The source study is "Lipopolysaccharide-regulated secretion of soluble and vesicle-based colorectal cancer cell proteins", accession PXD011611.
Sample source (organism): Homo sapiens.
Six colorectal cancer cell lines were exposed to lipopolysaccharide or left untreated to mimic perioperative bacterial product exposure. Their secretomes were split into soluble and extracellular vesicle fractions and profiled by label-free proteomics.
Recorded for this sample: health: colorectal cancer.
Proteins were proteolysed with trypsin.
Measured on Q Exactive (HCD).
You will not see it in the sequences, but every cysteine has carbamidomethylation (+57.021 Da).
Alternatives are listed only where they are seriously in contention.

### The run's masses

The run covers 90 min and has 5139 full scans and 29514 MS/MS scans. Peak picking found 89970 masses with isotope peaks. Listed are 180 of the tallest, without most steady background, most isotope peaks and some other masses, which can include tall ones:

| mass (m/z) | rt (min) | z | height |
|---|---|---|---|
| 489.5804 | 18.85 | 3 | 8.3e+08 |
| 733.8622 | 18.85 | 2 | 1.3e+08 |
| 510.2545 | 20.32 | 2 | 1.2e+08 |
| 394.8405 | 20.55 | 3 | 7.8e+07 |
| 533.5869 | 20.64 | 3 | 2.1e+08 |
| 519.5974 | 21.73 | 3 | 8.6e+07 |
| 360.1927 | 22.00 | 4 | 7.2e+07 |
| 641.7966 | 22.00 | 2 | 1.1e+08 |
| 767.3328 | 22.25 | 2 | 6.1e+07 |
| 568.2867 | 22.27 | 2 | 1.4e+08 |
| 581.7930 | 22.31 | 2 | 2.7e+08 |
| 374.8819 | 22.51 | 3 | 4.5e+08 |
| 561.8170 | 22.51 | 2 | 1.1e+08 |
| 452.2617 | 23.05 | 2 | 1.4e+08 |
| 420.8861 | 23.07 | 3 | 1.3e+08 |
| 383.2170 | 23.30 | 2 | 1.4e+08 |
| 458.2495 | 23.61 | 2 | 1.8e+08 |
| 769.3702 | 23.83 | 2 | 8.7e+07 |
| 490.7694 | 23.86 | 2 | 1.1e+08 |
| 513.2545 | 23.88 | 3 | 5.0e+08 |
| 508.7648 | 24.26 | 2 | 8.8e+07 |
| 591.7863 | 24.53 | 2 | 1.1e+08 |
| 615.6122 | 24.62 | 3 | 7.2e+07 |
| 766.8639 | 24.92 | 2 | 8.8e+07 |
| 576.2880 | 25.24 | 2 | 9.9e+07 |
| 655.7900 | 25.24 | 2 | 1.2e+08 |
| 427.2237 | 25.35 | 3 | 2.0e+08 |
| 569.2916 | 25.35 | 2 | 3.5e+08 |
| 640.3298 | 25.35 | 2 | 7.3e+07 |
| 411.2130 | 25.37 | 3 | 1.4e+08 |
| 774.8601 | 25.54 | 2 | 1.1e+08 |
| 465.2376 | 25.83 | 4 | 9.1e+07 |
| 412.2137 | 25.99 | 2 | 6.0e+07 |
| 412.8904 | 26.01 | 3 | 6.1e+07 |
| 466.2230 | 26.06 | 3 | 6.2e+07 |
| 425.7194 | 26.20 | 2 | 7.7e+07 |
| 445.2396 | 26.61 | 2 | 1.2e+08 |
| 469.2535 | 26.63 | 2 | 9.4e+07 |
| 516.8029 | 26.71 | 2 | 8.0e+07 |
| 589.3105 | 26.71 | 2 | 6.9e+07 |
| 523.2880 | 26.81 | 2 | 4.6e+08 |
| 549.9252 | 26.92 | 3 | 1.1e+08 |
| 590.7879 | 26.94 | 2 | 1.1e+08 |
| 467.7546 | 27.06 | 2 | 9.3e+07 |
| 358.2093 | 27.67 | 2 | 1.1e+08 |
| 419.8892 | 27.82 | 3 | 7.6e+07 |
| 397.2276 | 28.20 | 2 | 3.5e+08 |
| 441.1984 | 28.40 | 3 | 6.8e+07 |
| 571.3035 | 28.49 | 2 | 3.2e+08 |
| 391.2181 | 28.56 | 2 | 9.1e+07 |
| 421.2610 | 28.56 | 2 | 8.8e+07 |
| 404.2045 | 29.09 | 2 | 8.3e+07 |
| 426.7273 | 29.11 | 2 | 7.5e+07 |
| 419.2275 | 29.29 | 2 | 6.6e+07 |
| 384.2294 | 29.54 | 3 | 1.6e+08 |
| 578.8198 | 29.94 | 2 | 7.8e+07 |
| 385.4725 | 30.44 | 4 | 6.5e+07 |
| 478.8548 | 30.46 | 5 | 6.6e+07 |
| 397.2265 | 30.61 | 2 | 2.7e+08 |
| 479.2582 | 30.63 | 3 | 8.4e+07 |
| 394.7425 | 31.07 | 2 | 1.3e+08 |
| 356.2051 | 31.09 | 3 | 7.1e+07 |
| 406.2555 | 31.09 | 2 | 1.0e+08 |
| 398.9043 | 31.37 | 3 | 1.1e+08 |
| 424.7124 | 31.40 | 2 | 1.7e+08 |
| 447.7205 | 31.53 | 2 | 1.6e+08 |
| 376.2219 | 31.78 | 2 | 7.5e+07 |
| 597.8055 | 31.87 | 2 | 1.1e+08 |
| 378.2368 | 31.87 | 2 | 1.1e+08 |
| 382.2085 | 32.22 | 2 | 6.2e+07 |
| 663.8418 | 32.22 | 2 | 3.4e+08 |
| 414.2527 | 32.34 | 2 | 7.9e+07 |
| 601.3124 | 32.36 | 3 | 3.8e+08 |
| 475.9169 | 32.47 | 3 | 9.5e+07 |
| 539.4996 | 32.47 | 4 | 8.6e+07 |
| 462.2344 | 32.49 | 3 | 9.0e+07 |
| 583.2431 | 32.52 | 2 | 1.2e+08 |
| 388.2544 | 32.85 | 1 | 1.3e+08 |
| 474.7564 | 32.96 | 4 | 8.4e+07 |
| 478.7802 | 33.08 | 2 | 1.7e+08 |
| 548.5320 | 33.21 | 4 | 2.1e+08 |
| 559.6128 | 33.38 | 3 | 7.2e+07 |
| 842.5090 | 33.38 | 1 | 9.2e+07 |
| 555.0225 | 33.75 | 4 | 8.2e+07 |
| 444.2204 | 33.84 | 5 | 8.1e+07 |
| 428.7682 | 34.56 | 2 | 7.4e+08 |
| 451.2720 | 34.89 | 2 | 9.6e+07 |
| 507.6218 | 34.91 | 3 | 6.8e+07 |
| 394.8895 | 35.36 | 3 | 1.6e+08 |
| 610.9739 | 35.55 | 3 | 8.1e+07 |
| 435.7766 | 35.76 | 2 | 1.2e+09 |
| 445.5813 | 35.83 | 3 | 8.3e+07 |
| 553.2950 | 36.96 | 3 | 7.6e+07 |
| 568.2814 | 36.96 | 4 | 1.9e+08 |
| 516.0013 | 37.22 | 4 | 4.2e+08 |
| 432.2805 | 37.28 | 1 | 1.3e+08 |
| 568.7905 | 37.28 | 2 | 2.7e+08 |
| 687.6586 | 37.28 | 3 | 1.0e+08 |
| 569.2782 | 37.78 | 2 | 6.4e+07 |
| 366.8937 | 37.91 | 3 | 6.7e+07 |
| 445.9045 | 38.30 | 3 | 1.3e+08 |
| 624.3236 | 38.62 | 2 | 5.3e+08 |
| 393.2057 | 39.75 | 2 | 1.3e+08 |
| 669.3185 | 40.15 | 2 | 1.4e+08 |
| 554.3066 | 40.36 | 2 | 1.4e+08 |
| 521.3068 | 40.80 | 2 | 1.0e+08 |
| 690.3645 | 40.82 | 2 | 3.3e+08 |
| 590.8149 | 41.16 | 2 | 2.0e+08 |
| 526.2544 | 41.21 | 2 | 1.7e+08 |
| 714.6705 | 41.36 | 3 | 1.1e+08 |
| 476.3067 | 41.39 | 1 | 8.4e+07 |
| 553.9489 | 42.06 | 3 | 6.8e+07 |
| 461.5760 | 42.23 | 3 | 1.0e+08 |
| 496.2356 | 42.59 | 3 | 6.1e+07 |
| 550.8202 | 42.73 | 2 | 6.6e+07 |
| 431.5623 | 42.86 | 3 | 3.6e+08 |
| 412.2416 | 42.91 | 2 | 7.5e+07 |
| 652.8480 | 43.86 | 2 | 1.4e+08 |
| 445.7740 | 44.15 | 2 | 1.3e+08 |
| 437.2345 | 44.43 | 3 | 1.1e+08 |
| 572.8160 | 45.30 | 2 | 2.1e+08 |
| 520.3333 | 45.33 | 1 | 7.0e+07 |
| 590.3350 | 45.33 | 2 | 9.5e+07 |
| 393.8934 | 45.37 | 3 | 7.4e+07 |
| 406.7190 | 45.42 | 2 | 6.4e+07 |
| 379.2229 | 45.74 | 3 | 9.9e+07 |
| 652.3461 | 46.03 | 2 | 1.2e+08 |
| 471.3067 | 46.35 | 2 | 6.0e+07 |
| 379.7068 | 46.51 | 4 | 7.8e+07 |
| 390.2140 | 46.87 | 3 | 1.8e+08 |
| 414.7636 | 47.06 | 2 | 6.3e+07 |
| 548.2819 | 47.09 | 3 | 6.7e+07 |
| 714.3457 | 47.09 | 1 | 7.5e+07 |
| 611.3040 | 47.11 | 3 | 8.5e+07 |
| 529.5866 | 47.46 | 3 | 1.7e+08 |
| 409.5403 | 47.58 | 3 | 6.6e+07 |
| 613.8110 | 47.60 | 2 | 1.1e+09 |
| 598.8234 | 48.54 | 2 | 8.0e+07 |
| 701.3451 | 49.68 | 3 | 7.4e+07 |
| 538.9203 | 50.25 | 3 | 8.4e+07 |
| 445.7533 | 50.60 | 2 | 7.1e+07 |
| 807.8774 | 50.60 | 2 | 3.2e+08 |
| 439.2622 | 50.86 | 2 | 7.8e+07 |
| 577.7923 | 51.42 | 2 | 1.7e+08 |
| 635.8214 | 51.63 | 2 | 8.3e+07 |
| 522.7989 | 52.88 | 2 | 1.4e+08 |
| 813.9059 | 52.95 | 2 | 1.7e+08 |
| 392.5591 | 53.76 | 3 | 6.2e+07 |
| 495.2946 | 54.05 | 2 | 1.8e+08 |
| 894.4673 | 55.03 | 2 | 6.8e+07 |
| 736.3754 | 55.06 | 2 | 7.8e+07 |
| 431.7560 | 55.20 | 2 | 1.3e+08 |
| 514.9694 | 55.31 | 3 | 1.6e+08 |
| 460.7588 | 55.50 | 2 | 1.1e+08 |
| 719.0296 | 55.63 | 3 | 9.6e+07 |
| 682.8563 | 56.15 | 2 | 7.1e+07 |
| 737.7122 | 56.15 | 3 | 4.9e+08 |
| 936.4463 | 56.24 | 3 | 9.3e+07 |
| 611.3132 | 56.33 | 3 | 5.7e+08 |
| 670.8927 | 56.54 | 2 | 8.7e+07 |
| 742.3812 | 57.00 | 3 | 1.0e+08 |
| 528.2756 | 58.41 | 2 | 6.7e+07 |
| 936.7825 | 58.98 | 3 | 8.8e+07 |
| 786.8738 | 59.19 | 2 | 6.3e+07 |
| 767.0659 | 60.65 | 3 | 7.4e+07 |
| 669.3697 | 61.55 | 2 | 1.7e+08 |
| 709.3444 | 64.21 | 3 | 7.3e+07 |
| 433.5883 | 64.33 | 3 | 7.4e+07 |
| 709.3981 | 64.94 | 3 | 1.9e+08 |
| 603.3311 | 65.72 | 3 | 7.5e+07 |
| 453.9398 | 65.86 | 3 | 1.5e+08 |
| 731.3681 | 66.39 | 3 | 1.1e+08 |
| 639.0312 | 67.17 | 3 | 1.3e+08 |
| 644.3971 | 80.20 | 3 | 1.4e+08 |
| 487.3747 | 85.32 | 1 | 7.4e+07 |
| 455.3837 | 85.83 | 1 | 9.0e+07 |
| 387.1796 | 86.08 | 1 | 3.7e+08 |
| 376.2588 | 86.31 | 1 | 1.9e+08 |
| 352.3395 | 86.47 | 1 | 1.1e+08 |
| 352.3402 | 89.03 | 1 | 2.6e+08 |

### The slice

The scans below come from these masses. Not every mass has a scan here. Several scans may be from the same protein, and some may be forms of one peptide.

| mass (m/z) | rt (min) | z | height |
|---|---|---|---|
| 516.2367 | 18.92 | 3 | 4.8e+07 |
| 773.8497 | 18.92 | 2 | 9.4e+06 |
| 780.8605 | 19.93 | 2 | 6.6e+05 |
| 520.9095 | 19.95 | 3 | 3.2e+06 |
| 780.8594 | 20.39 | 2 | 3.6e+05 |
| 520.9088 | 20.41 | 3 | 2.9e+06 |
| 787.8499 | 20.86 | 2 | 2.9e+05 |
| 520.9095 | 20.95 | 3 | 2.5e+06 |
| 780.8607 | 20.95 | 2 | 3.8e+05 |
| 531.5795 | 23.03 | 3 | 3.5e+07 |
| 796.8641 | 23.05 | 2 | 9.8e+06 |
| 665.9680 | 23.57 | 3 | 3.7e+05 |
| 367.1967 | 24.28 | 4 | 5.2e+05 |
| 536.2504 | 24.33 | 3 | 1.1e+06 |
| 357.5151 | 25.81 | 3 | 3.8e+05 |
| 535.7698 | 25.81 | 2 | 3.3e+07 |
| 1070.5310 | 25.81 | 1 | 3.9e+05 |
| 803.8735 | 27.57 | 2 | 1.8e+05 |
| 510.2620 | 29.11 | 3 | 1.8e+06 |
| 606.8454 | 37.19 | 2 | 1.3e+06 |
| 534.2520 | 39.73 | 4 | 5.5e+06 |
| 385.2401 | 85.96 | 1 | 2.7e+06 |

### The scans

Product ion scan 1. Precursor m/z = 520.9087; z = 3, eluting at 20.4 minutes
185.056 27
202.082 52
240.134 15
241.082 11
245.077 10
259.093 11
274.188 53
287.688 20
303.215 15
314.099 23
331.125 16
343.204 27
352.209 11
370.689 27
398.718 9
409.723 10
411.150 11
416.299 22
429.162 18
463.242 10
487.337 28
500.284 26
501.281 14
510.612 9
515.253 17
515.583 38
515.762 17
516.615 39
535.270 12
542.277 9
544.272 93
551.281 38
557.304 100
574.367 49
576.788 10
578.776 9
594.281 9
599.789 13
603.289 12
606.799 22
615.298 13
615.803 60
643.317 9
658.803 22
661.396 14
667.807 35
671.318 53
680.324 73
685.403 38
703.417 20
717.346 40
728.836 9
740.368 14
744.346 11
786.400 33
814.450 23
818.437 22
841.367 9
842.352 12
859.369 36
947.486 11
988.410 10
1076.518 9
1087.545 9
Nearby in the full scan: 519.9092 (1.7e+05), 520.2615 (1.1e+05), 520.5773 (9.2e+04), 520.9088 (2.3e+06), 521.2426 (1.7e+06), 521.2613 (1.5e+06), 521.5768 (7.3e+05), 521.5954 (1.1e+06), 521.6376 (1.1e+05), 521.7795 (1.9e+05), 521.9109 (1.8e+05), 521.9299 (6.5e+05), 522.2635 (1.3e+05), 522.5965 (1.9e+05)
First choice: SNEE[Methyl]GSEEKGPEVR
Assignment confidence: 0.85
What each peak is:
557.304	y5
544.272	y10²⁺
680.324	y12²⁺
615.803	y11²⁺
671.318	y12-H2O²⁺
274.188	y2
202.082	b2
685.403	y6
343.204	y6²⁺
185.056	b2-NH3
500.284	y4
814.450	y7
314.099	b3-NH3
606.799	y11-H2O²⁺
515.762	y9²⁺
331.125	b3
535.270	y10-H2O²⁺
259.093	internal EE
241.082	internal EE-H2O
463.242	y8-H2O²⁺
1087.545	y10
728.836	y13-NH3²⁺
398.718	y7-H2O²⁺

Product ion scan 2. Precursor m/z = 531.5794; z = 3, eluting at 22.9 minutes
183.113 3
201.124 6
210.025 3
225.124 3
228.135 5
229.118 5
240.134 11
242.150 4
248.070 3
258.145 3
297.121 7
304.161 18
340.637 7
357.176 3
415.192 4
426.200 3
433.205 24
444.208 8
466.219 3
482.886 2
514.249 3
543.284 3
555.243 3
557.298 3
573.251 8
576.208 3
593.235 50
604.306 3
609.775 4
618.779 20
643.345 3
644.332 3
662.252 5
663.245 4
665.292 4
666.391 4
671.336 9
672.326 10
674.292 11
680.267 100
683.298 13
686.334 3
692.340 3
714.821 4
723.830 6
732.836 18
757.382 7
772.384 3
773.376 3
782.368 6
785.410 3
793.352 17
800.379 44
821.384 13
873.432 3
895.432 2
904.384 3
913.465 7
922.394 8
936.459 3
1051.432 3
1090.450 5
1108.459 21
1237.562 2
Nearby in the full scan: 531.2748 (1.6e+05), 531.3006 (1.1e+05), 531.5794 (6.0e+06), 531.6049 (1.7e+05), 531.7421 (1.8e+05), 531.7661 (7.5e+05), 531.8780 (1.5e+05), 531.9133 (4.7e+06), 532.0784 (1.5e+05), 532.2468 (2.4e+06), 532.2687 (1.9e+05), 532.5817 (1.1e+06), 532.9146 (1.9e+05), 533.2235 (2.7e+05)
First choice: GAVEKGEELSCEER
Assignment confidence: 0.99
What each peak is:
680.267	y5
593.235	y4
800.379	b8
433.205	y3
1108.459	y9
618.779	y10²⁺
732.836	y12²⁺
304.161	y2
793.352	y6
683.298	y11²⁺
674.292	y11-H2O²⁺
240.134	internal EK-H2O
671.336	b7
922.394	y7
444.208	internal EKGE
297.121	y4²⁺
913.465	b9
340.637	y5²⁺
723.830	y12-H2O²⁺
201.124	internal LS
782.368	b8-H2O
662.252	y5-H2O
228.135	b3
229.118	internal VE
1090.450	y9-H2O
609.775	y10-H2O²⁺
663.245	y5-NH3
415.192	y3-H2O
258.145	internal EK
772.384	a8
183.113	internal LS-H2O
1051.432	y8
904.384	y7-H2O
248.070	internal SC
643.345	a7
357.176	b4
576.208	y4-NH3

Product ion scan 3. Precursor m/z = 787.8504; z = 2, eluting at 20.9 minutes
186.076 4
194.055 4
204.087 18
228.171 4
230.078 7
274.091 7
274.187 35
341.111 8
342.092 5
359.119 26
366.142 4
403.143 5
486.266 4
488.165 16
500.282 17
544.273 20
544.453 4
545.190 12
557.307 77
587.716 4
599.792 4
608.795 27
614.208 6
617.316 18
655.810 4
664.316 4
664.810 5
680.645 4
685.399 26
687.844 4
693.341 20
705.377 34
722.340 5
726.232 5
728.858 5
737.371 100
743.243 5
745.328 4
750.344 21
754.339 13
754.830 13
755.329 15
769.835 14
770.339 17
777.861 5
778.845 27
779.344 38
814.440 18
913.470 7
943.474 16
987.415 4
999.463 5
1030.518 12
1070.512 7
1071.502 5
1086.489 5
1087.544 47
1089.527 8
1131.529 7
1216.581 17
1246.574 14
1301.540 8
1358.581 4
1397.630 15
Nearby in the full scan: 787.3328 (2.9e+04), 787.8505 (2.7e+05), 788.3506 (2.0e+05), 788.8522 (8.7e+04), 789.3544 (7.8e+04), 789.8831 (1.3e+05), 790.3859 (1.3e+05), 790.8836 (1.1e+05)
Relative to scan 1, the neutral mass is about 13.98 Da heavier. Recurring here: that scan's y2, y4, y5, y6, y7, y10 and y10²⁺.
First choice: [Formyl]-SNEEGSEEKGPEVR
Assignment confidence: 0.65
Close rivals: S[Formyl]NEEGSEEKGPEVR 0.20
What each peak is, taking the likeliest candidate:
557.307	y5
1087.544	y10
779.344	precursor-NH3²⁺
274.187	y2
778.845	precursor-H2O²⁺
608.795	y11²⁺
685.399	y6
359.119	b3
544.273	y10²⁺
814.440	y7
1216.581	y11
500.282	y4
943.474	y8
488.165	b4
1030.518	y9
545.190	b5
341.111	b3-H2O
230.078	b2
1070.512	y10-NH3
614.208	b6-H2O
342.092	b3-NH3
743.243	b7-H2O
664.810	y12-NH3²⁺
403.143	internal EEGS
599.792	y11-H2O²⁺
664.316	y12-H2O²⁺

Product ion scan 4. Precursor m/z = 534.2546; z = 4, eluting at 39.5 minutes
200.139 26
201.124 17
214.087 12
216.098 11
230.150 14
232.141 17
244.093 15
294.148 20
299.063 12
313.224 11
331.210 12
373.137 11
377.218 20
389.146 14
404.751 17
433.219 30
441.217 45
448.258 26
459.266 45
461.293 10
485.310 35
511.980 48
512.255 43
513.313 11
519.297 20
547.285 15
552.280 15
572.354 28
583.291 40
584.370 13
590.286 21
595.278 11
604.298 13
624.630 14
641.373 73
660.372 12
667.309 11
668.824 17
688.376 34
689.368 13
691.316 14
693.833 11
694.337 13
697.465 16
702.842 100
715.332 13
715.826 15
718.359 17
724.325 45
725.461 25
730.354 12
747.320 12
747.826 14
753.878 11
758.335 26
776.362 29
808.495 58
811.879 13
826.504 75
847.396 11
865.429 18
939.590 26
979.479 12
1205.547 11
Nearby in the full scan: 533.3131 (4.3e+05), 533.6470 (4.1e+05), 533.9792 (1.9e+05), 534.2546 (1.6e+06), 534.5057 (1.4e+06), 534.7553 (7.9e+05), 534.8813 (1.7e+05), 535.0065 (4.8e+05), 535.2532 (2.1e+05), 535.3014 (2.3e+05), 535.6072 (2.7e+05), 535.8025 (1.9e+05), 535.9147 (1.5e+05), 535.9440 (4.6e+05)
First choice: AKLAEQAERYEDM[Oxidation]AAFM[Oxidation]K
Assignment confidence: 0.90
What each peak is:
702.842	b12²⁺
441.217	y3
512.255	y4
583.291	y5
776.362	b13²⁺
448.258	y4-CH4SO
200.139	b2
294.148	y2
377.218	y3-CH4SO
230.150	y2-CH4SO
747.826	y12²⁺ isotope
694.337	b12-H2O²⁺ isotope
811.879	b14²⁺
747.320	y12²⁺
693.833	b12-H2O²⁺
313.224	b3
847.396	b15²⁺

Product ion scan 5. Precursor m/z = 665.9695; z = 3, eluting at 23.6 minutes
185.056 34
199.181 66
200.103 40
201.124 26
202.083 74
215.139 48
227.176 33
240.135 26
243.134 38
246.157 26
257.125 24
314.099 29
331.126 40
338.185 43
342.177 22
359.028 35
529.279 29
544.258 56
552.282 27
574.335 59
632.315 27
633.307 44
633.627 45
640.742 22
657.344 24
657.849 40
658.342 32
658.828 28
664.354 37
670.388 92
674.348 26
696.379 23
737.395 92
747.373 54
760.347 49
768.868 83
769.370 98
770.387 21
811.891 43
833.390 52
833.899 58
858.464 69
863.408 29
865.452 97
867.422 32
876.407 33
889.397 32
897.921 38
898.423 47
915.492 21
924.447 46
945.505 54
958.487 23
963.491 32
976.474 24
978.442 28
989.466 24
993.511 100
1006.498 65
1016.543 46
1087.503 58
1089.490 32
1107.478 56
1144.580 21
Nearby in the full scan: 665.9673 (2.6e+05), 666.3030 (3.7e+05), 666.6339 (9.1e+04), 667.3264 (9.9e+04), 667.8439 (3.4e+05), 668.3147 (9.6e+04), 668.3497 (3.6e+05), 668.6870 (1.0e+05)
First choice: SNEEGSEEKGPEVR[Deamidated]EYR
Assignment confidence: 0.30
What each peak is:
769.370	y13²⁺ isotope
768.868	y13²⁺
202.083	b2
1006.498	y8
833.899	y14²⁺ isotope
833.390	y14²⁺
760.347	y13-NH3²⁺
898.423	y15²⁺ isotope
338.185	y2
331.126	b3
897.921	y15²⁺
185.056	b2-NH3
889.397	y15-NH3²⁺
314.099	b3-NH3
632.315	y10²⁺
989.466	y8-NH3

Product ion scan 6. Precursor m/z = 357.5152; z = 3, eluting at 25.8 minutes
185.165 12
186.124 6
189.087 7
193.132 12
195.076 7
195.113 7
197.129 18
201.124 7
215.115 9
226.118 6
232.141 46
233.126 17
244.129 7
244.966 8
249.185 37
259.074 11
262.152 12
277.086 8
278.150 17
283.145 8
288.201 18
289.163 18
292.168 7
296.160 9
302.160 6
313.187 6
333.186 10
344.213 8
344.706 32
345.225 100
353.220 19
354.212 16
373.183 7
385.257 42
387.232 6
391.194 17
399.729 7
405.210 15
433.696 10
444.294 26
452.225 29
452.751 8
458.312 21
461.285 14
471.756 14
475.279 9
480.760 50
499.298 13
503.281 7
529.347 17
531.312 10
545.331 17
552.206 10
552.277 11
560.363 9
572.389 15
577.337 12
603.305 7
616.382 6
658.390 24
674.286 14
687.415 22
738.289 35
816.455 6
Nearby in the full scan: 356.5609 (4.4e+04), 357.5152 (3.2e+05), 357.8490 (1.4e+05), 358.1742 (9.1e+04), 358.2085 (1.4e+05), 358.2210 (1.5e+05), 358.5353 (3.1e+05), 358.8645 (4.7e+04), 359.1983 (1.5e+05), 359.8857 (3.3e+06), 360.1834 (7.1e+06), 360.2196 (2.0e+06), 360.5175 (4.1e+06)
First choice: EM[Oxidation]PPTNPIR
Assignment confidence: 0.90
What each peak is:
385.257	y3
288.201	y2
499.298	y4
193.132	y3²⁺
259.074	b2-H2O
277.086	b2
292.168	y5-NH3²⁺

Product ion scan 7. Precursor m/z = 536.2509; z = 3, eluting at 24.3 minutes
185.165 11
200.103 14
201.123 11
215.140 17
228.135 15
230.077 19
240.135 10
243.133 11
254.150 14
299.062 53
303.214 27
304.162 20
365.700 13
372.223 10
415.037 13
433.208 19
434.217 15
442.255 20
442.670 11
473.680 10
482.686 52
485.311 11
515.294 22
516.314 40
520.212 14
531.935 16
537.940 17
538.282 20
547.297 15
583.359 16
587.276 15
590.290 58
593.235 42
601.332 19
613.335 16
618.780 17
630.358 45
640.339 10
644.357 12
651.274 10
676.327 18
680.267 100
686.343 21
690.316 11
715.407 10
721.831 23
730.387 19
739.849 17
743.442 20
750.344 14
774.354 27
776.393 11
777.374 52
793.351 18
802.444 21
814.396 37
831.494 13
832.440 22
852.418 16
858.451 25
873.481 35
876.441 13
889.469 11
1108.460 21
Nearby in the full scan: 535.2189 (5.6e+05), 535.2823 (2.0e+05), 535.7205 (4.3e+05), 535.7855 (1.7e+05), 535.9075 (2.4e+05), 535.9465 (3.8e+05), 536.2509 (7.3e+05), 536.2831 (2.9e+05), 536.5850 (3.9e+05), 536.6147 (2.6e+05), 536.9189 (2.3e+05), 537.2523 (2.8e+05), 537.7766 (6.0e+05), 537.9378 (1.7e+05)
Relative to scan 2, the neutral mass is about 14.01 Da heavier. Recurring here: scan 2's b3, y2, y3, y4, y5, y6, y9 and y10²⁺. Moved by the same mass, divided by the ion's charge: scan 2's b8 to 814.396, y11²⁺ to 690.316, y12²⁺ to 739.849.
First choice: GAVE[Methyl]KGEELSCEER
Assignment confidence: 0.90
What each peak is:
680.267	y5
593.235	y4
814.396	b8
1108.460	y9
304.162	y2
433.208	y3
793.351	y6
618.780	y10²⁺
739.849	y12²⁺
228.135	b3
690.316	y11²⁺

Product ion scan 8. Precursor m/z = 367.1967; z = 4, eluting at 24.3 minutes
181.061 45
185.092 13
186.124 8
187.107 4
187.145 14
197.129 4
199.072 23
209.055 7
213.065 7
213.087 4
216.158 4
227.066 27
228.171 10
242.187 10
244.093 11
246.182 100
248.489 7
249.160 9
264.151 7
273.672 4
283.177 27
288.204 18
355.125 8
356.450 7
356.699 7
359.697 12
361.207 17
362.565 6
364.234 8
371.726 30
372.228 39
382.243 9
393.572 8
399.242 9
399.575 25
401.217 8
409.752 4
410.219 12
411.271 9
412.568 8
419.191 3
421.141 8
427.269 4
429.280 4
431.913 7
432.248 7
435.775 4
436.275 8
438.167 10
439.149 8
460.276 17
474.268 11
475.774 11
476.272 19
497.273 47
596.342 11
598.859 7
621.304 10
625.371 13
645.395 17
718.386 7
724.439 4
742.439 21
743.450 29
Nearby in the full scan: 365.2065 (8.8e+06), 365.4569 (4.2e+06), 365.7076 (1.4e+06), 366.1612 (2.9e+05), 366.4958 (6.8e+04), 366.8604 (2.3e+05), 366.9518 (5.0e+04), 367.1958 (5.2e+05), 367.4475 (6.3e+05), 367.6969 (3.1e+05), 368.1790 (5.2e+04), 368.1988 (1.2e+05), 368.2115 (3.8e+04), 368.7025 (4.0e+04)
First choice: YLAEVATGDDKKR
Assignment confidence: 0.90
What each peak is:
410.219	y7²⁺
359.697	y6²⁺
249.160	a2
401.217	y7-H2O²⁺
718.386	y6
273.672	y4²⁺
216.158	y3²⁺

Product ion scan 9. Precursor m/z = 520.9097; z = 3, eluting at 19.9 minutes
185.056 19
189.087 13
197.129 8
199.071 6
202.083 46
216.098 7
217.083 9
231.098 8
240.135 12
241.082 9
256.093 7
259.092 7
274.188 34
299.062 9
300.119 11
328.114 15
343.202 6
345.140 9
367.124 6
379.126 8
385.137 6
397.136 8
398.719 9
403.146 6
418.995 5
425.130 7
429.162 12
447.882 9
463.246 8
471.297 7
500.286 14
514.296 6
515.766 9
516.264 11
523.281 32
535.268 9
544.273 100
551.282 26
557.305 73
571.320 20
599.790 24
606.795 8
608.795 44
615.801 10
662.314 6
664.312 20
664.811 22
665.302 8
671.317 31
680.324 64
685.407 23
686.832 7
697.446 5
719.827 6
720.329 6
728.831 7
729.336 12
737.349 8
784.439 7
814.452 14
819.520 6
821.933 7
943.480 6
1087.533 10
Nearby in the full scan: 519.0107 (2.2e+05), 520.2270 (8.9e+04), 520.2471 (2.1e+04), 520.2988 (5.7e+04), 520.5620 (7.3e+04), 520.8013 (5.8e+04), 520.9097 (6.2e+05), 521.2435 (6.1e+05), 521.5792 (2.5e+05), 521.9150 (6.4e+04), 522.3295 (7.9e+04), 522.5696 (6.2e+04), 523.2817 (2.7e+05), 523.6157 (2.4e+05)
Same precursor as scan 1. A modification may sit on another residue here, which would move the fragments between the two sites. Shared peaks include that scan's y5, y6, y6²⁺, y7, y9²⁺, y10, y10²⁺ and y12²⁺.
First choice: SNE[Methyl]EGSEEKGPEVR
Assignment confidence: 0.90
What each peak is:
544.273	y10²⁺
557.305	y5
680.324	y12²⁺
202.083	b2
608.795	y11²⁺
274.188	y2
671.317	y12-H2O²⁺
599.790	y11-H2O²⁺
685.407	y6
185.056	b2-NH3
328.114	b3-NH3
814.452	y7
500.286	y4
189.087	internal SE-CO
729.336	y13-NH3²⁺ isotope
516.264	y9²⁺ isotope
1087.533	y10
217.083	internal SE
535.268	y10-H2O²⁺
515.766	y9²⁺
345.140	b3
241.082	internal EE-H2O
398.719	y7-H2O²⁺
737.349	y13²⁺
231.098	internal EE-CO
463.246	y8-H2O²⁺
728.831	y13-NH3²⁺
259.092	internal EE
343.202	y6²⁺
943.480	y8
403.146	internal EGSE
199.071	internal SE-H2O

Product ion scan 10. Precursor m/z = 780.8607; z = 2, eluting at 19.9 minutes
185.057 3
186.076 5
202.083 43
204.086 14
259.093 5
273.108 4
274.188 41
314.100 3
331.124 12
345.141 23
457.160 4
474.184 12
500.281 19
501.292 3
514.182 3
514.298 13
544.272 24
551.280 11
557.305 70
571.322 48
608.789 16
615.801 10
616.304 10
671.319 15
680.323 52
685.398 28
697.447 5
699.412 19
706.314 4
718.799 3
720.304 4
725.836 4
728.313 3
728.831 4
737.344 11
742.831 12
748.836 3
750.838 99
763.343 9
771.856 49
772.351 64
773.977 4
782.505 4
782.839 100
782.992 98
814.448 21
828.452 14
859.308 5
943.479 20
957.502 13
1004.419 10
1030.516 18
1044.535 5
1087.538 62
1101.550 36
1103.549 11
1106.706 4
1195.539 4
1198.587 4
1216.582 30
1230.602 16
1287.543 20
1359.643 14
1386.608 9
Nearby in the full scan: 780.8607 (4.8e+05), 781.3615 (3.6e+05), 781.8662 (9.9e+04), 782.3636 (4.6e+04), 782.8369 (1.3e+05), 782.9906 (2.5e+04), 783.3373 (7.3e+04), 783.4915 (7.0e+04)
Same neutral mass as scan 9, at another charge and at about the same time. A modification may sit on another residue here, which would move the fragments between the two sites. Shared peaks include that scan's y5, y6, y7, y8, y10, y10²⁺, y12²⁺ and y13²⁺.
First choice: SNEE[Methyl]GSEEKGPEVR
Assignment confidence: 0.55
Close rivals: SNE[Methyl]EGSEEKGPEVR 0.35
What each peak is, taking the likeliest candidate:
557.305	y5
772.351	precursor-NH3²⁺
1087.538	y10
680.323	y12²⁺
771.856	precursor-H2O²⁺
202.083	b2
274.188	y2
685.398	y6
544.272	y10²⁺
814.448	y7
943.479	y8
1287.543	b12
500.281	y4
1030.516	y9
1230.602	y11
671.319	y12-H2O²⁺
1359.643	y12
331.124	b3
474.184	b4
737.344	y13²⁺
616.304	y11²⁺ isotope
1004.419	b9
615.801	y11²⁺
1386.608	b13
259.093	internal EE
457.160	b4-NH3
728.831	y13-NH3²⁺
273.108	internal EE[Methyl]
314.100	b3-NH3
185.057	b2-NH3
514.182	b5-NH3

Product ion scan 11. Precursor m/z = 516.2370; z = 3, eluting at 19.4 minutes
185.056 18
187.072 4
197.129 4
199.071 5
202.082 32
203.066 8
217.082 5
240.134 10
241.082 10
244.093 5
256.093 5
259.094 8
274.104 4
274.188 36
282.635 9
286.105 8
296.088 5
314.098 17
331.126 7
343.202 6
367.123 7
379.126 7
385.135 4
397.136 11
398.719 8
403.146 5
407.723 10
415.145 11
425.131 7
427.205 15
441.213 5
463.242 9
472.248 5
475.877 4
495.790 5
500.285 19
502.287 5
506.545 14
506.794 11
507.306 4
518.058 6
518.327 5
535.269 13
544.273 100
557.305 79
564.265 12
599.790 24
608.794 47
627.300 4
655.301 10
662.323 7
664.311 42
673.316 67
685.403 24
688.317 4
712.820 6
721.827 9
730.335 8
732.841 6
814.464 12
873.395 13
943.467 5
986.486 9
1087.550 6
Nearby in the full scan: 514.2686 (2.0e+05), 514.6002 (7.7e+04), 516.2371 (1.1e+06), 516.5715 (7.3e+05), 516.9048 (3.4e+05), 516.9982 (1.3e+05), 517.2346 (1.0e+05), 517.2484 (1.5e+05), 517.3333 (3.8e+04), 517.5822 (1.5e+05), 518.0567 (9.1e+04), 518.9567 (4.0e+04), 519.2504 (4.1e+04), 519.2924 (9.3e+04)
Against scan 1, this peptide measures about 14.02 Da lighter. Shared peaks include that scan's b3, y2, y4, y5, y6, y6²⁺, y10 and y10²⁺. Shifted by that mass, divided by the ion's charge: scan 1's y11²⁺ to 608.794, y12²⁺ to 673.316.
First choice: SNEEGSEEKGPEVR
Assignment confidence: 0.99
What each peak is:
544.273	y10²⁺
557.305	y5
673.316	y12²⁺
608.794	y11²⁺
664.311	y12-H2O²⁺
274.188	y2
202.082	b2
599.790	y11-H2O²⁺
685.403	y6
500.285	y4
185.056	b2-NH3
314.098	b3-NH3
535.269	y10-H2O²⁺
407.723	y7²⁺
241.082	internal EE-H2O
721.827	y13-NH3²⁺
463.242	y8-H2O²⁺
730.335	y13²⁺
259.094	internal EE
398.719	y7-H2O²⁺
331.126	b3
1087.550	y10
343.202	y6²⁺
199.071	internal SE-H2O
472.248	y8²⁺
403.146	internal EEGS
256.093	internal EGS-H2O
217.082	internal SE
244.093	internal NE
187.072	internal EG
274.104	internal EGS

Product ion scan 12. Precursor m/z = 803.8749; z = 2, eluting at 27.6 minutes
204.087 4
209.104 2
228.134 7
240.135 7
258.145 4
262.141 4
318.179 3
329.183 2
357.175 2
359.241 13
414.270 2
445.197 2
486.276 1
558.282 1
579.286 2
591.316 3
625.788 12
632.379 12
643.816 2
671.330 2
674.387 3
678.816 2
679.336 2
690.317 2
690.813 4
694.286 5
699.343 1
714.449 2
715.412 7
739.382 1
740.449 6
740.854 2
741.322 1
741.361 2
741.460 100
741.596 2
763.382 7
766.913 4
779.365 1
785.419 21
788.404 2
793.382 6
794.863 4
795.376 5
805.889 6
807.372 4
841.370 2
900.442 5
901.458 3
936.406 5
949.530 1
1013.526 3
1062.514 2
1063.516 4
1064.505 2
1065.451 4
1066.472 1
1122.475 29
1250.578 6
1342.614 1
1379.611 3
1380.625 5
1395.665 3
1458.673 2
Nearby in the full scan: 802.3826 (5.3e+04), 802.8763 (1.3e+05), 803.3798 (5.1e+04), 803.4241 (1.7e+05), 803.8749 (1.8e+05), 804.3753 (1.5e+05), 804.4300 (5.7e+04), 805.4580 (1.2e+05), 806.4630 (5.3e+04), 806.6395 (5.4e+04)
Compared with scan 2, the neutral mass is about 14.02 Da heavier. The peaks in common include that scan's b3, b4 and b7. Shifted by that mass: that scan's y2 to 318.179, y5 to 694.286, y6 to 807.372, y7 to 936.406, y8 to 1065.451.
First choice: GAVEKGEELSCEE[Methyl]R
Assignment confidence: 0.80
Close rivals: GAVEKGEELSCE[Methyl]ER 0.05
What each peak is, taking the likeliest candidate:
1122.475	y9
625.788	y10²⁺
228.134	b3
1250.578	y10
1380.625	y11 isotope
694.286	y5
936.406	y7
807.372	y6
794.863	precursor-H2O²⁺
1065.451	y8
318.179	y2
1379.611	y11
690.317	y11²⁺
357.175	b4
329.183	a4
671.330	b7

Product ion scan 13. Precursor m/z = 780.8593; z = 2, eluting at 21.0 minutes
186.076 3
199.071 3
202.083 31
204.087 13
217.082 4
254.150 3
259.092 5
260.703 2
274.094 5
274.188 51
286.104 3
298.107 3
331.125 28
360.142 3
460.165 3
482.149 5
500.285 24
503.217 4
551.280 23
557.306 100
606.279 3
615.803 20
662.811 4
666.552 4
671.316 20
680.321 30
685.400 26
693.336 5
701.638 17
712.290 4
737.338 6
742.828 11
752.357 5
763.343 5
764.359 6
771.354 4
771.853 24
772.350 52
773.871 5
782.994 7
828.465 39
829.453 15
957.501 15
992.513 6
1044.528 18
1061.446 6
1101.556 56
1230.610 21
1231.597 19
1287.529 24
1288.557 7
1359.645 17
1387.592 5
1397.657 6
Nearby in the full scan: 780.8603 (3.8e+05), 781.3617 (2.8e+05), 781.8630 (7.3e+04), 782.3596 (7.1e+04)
Same neutral mass as scan 1, in a different charge state. A modification may sit on another residue here, which would move the fragments between the two sites. The peaks in common include that scan's b2, b3, y2, y4, y5, y6, y11²⁺ and y12²⁺.
First choice: SNEEGSEE[Methyl]KGPEVR
Assignment confidence: 0.85
What each peak is:
557.306	y5
1101.556	y10
772.350	precursor-NH3²⁺
274.188	y2
828.465	y7
202.083	b2
680.321	y12²⁺
331.125	b3
685.400	y6
1287.529	b12
500.285	y4
771.853	precursor-H2O²⁺
551.280	y10²⁺
1230.610	y11
671.316	y12-H2O²⁺
615.803	y11²⁺
1044.528	y9
1359.645	y12
957.501	y8
737.338	y13²⁺
1061.446	b10
259.092	internal EE
217.082	internal SE
360.142	internal SEE[Methyl]
460.165	b4
199.071	internal SE-H2O

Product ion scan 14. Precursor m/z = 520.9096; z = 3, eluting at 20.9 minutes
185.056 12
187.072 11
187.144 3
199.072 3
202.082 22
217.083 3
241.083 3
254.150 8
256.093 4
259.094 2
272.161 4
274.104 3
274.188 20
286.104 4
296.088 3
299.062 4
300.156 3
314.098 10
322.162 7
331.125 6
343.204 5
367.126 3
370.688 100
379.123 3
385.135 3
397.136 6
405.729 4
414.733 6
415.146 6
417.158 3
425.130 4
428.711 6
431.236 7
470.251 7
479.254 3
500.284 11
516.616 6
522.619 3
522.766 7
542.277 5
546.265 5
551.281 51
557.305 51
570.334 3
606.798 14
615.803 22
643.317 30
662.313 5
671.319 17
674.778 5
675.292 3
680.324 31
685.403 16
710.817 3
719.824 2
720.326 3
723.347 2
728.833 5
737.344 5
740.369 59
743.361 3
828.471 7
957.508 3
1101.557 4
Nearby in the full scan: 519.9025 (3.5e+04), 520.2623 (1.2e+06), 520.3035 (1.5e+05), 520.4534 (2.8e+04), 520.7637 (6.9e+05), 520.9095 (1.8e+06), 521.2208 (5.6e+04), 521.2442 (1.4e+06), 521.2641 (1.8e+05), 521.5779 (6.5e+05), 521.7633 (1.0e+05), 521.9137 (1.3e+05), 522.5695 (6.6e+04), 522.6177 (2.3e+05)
Same precursor as scan 9. A modification may sit on another residue here, which would move the fragments between the two sites. The peaks in common include scan 9's b2, y2, y4, y5, y6, y6²⁺, y12²⁺ and y13²⁺.
First choice: SNEEGSEE[Methyl]KGPEVR
Assignment confidence: 0.90
What each peak is:
557.305	y5
551.281	y10²⁺
680.324	y12²⁺
202.082	b2
615.803	y11²⁺
274.188	y2
671.319	y12-H2O²⁺
685.403	y6
606.798	y11-H2O²⁺
185.056	b2-NH3
187.072	internal EG
500.284	y4
314.098	b3-NH3
254.150	internal E[Methyl]K-H2O
470.251	y8-H2O²⁺
522.766	y9²⁺
414.733	y7²⁺
331.125	b3
728.833	y13-NH3²⁺
737.344	y13²⁺
343.204	y6²⁺
542.277	y10-H2O²⁺
405.729	y7-H2O²⁺
272.161	internal E[Methyl]K
256.093	internal EGS-H2O
1101.557	y10
274.104	internal EGS
241.083	internal EE-H2O
217.083	internal SE
479.254	y8²⁺
957.508	y8
199.072	internal SE-H2O
259.094	internal EE

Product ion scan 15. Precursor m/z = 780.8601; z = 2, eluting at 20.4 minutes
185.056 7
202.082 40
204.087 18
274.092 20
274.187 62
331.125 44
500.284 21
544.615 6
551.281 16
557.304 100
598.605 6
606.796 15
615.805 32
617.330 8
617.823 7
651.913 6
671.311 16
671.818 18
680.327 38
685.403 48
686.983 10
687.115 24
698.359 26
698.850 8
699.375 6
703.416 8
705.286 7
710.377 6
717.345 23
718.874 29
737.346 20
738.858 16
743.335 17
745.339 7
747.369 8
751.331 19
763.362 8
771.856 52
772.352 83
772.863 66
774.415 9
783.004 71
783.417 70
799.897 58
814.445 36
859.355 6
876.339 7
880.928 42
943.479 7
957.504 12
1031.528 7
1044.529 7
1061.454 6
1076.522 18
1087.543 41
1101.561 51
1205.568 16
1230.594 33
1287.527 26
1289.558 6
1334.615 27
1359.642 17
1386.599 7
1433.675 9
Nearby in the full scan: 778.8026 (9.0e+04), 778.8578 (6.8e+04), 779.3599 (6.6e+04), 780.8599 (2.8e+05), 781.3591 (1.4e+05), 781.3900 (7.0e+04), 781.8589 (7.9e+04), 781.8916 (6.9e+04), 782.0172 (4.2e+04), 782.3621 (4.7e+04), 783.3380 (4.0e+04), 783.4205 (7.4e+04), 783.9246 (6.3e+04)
The same neutral mass as scan 14, in a different charge state and at about the same time. A modification may sit on another residue here, which would move the fragments between the two sites. Shared peaks include that scan's y5, y6, y8, y10, y10²⁺, y11²⁺, y12²⁺ and y13²⁺.
First choice: SNEEGSE[Methyl]EKGPEVR
Assignment confidence: 0.90
What each peak is:
557.304	y5
772.352	precursor-NH3²⁺
274.187	y2
771.856	precursor-H2O²⁺
1101.561	y10
685.403	y6
331.125	b3
202.082	b2
680.327	y12²⁺
814.445	y7
1230.594	y11
615.805	y11²⁺
1287.527	b12
500.284	y4
737.346	y13²⁺
671.818	y12-NH3²⁺
1359.642	y12
671.311	y12-H2O²⁺
551.281	y10²⁺
606.796	y11-H2O²⁺
957.504	y8
1044.529	y9
1386.599	b13
185.056	b2-NH3
1061.454	b10

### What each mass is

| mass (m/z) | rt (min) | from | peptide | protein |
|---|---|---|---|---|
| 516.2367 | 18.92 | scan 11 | SNEEGSEEKGPEVR | SFN |
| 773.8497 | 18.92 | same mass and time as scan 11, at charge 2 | SNEEGSEEKGPEVR | SFN |
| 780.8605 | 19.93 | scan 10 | SNEE[Methyl]GSEEKGPEVR (site uncertain) | SFN |
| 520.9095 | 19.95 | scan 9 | SNE[Methyl]EGSEEKGPEVR | SFN |
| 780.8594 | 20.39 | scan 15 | SNEEGSE[Methyl]EKGPEVR | SFN |
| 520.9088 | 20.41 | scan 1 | SNEE[Methyl]GSEEKGPEVR | SFN |
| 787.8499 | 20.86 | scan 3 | [Formyl]-SNEEGSEEKGPEVR (site uncertain) | SFN |
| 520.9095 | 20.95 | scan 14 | SNEEGSEE[Methyl]KGPEVR | SFN |
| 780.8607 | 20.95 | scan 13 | SNEEGSEE[Methyl]KGPEVR | SFN |
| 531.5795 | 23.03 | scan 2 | GAVEKGEELSCEER | SFN |
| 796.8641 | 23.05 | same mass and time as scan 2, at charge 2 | GAVEKGEELSCEER | SFN |
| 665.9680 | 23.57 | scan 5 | SNEEGSEEKGPEVR[Deamidated]EYR (only a guess) | SFN, if the peptide is right |
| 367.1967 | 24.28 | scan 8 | YLAEVATGDDKKR | SFN |
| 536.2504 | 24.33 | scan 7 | GAVE[Methyl]KGEELSCEER | SFN |
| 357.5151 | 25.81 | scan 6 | EM[Oxidation]PPTNPIR | SFN |
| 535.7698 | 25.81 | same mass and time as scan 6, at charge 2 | EM[Oxidation]PPTNPIR | SFN |
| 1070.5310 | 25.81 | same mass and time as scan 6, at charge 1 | EM[Oxidation]PPTNPIR | SFN |
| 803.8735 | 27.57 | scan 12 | GAVEKGEELSCEE[Methyl]R (site uncertain) | SFN |
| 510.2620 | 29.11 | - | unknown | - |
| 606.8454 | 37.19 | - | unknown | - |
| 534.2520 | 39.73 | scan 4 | AKLAEQAERYEDM[Oxidation]AAFM[Oxidation]K | SFN |
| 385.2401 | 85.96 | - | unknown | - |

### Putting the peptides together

- Scans 1, 2, 3, 4, 6, 7, 8, 9, 10, 11, 12, 13, 14 and 15: 5 peptides of 14-3-3 protein sigma (SFN, P31947). These scans cover residues 10-41, 69-82, 130-142 and 161-169 of its 248 residues. Scan 5 may belong here too.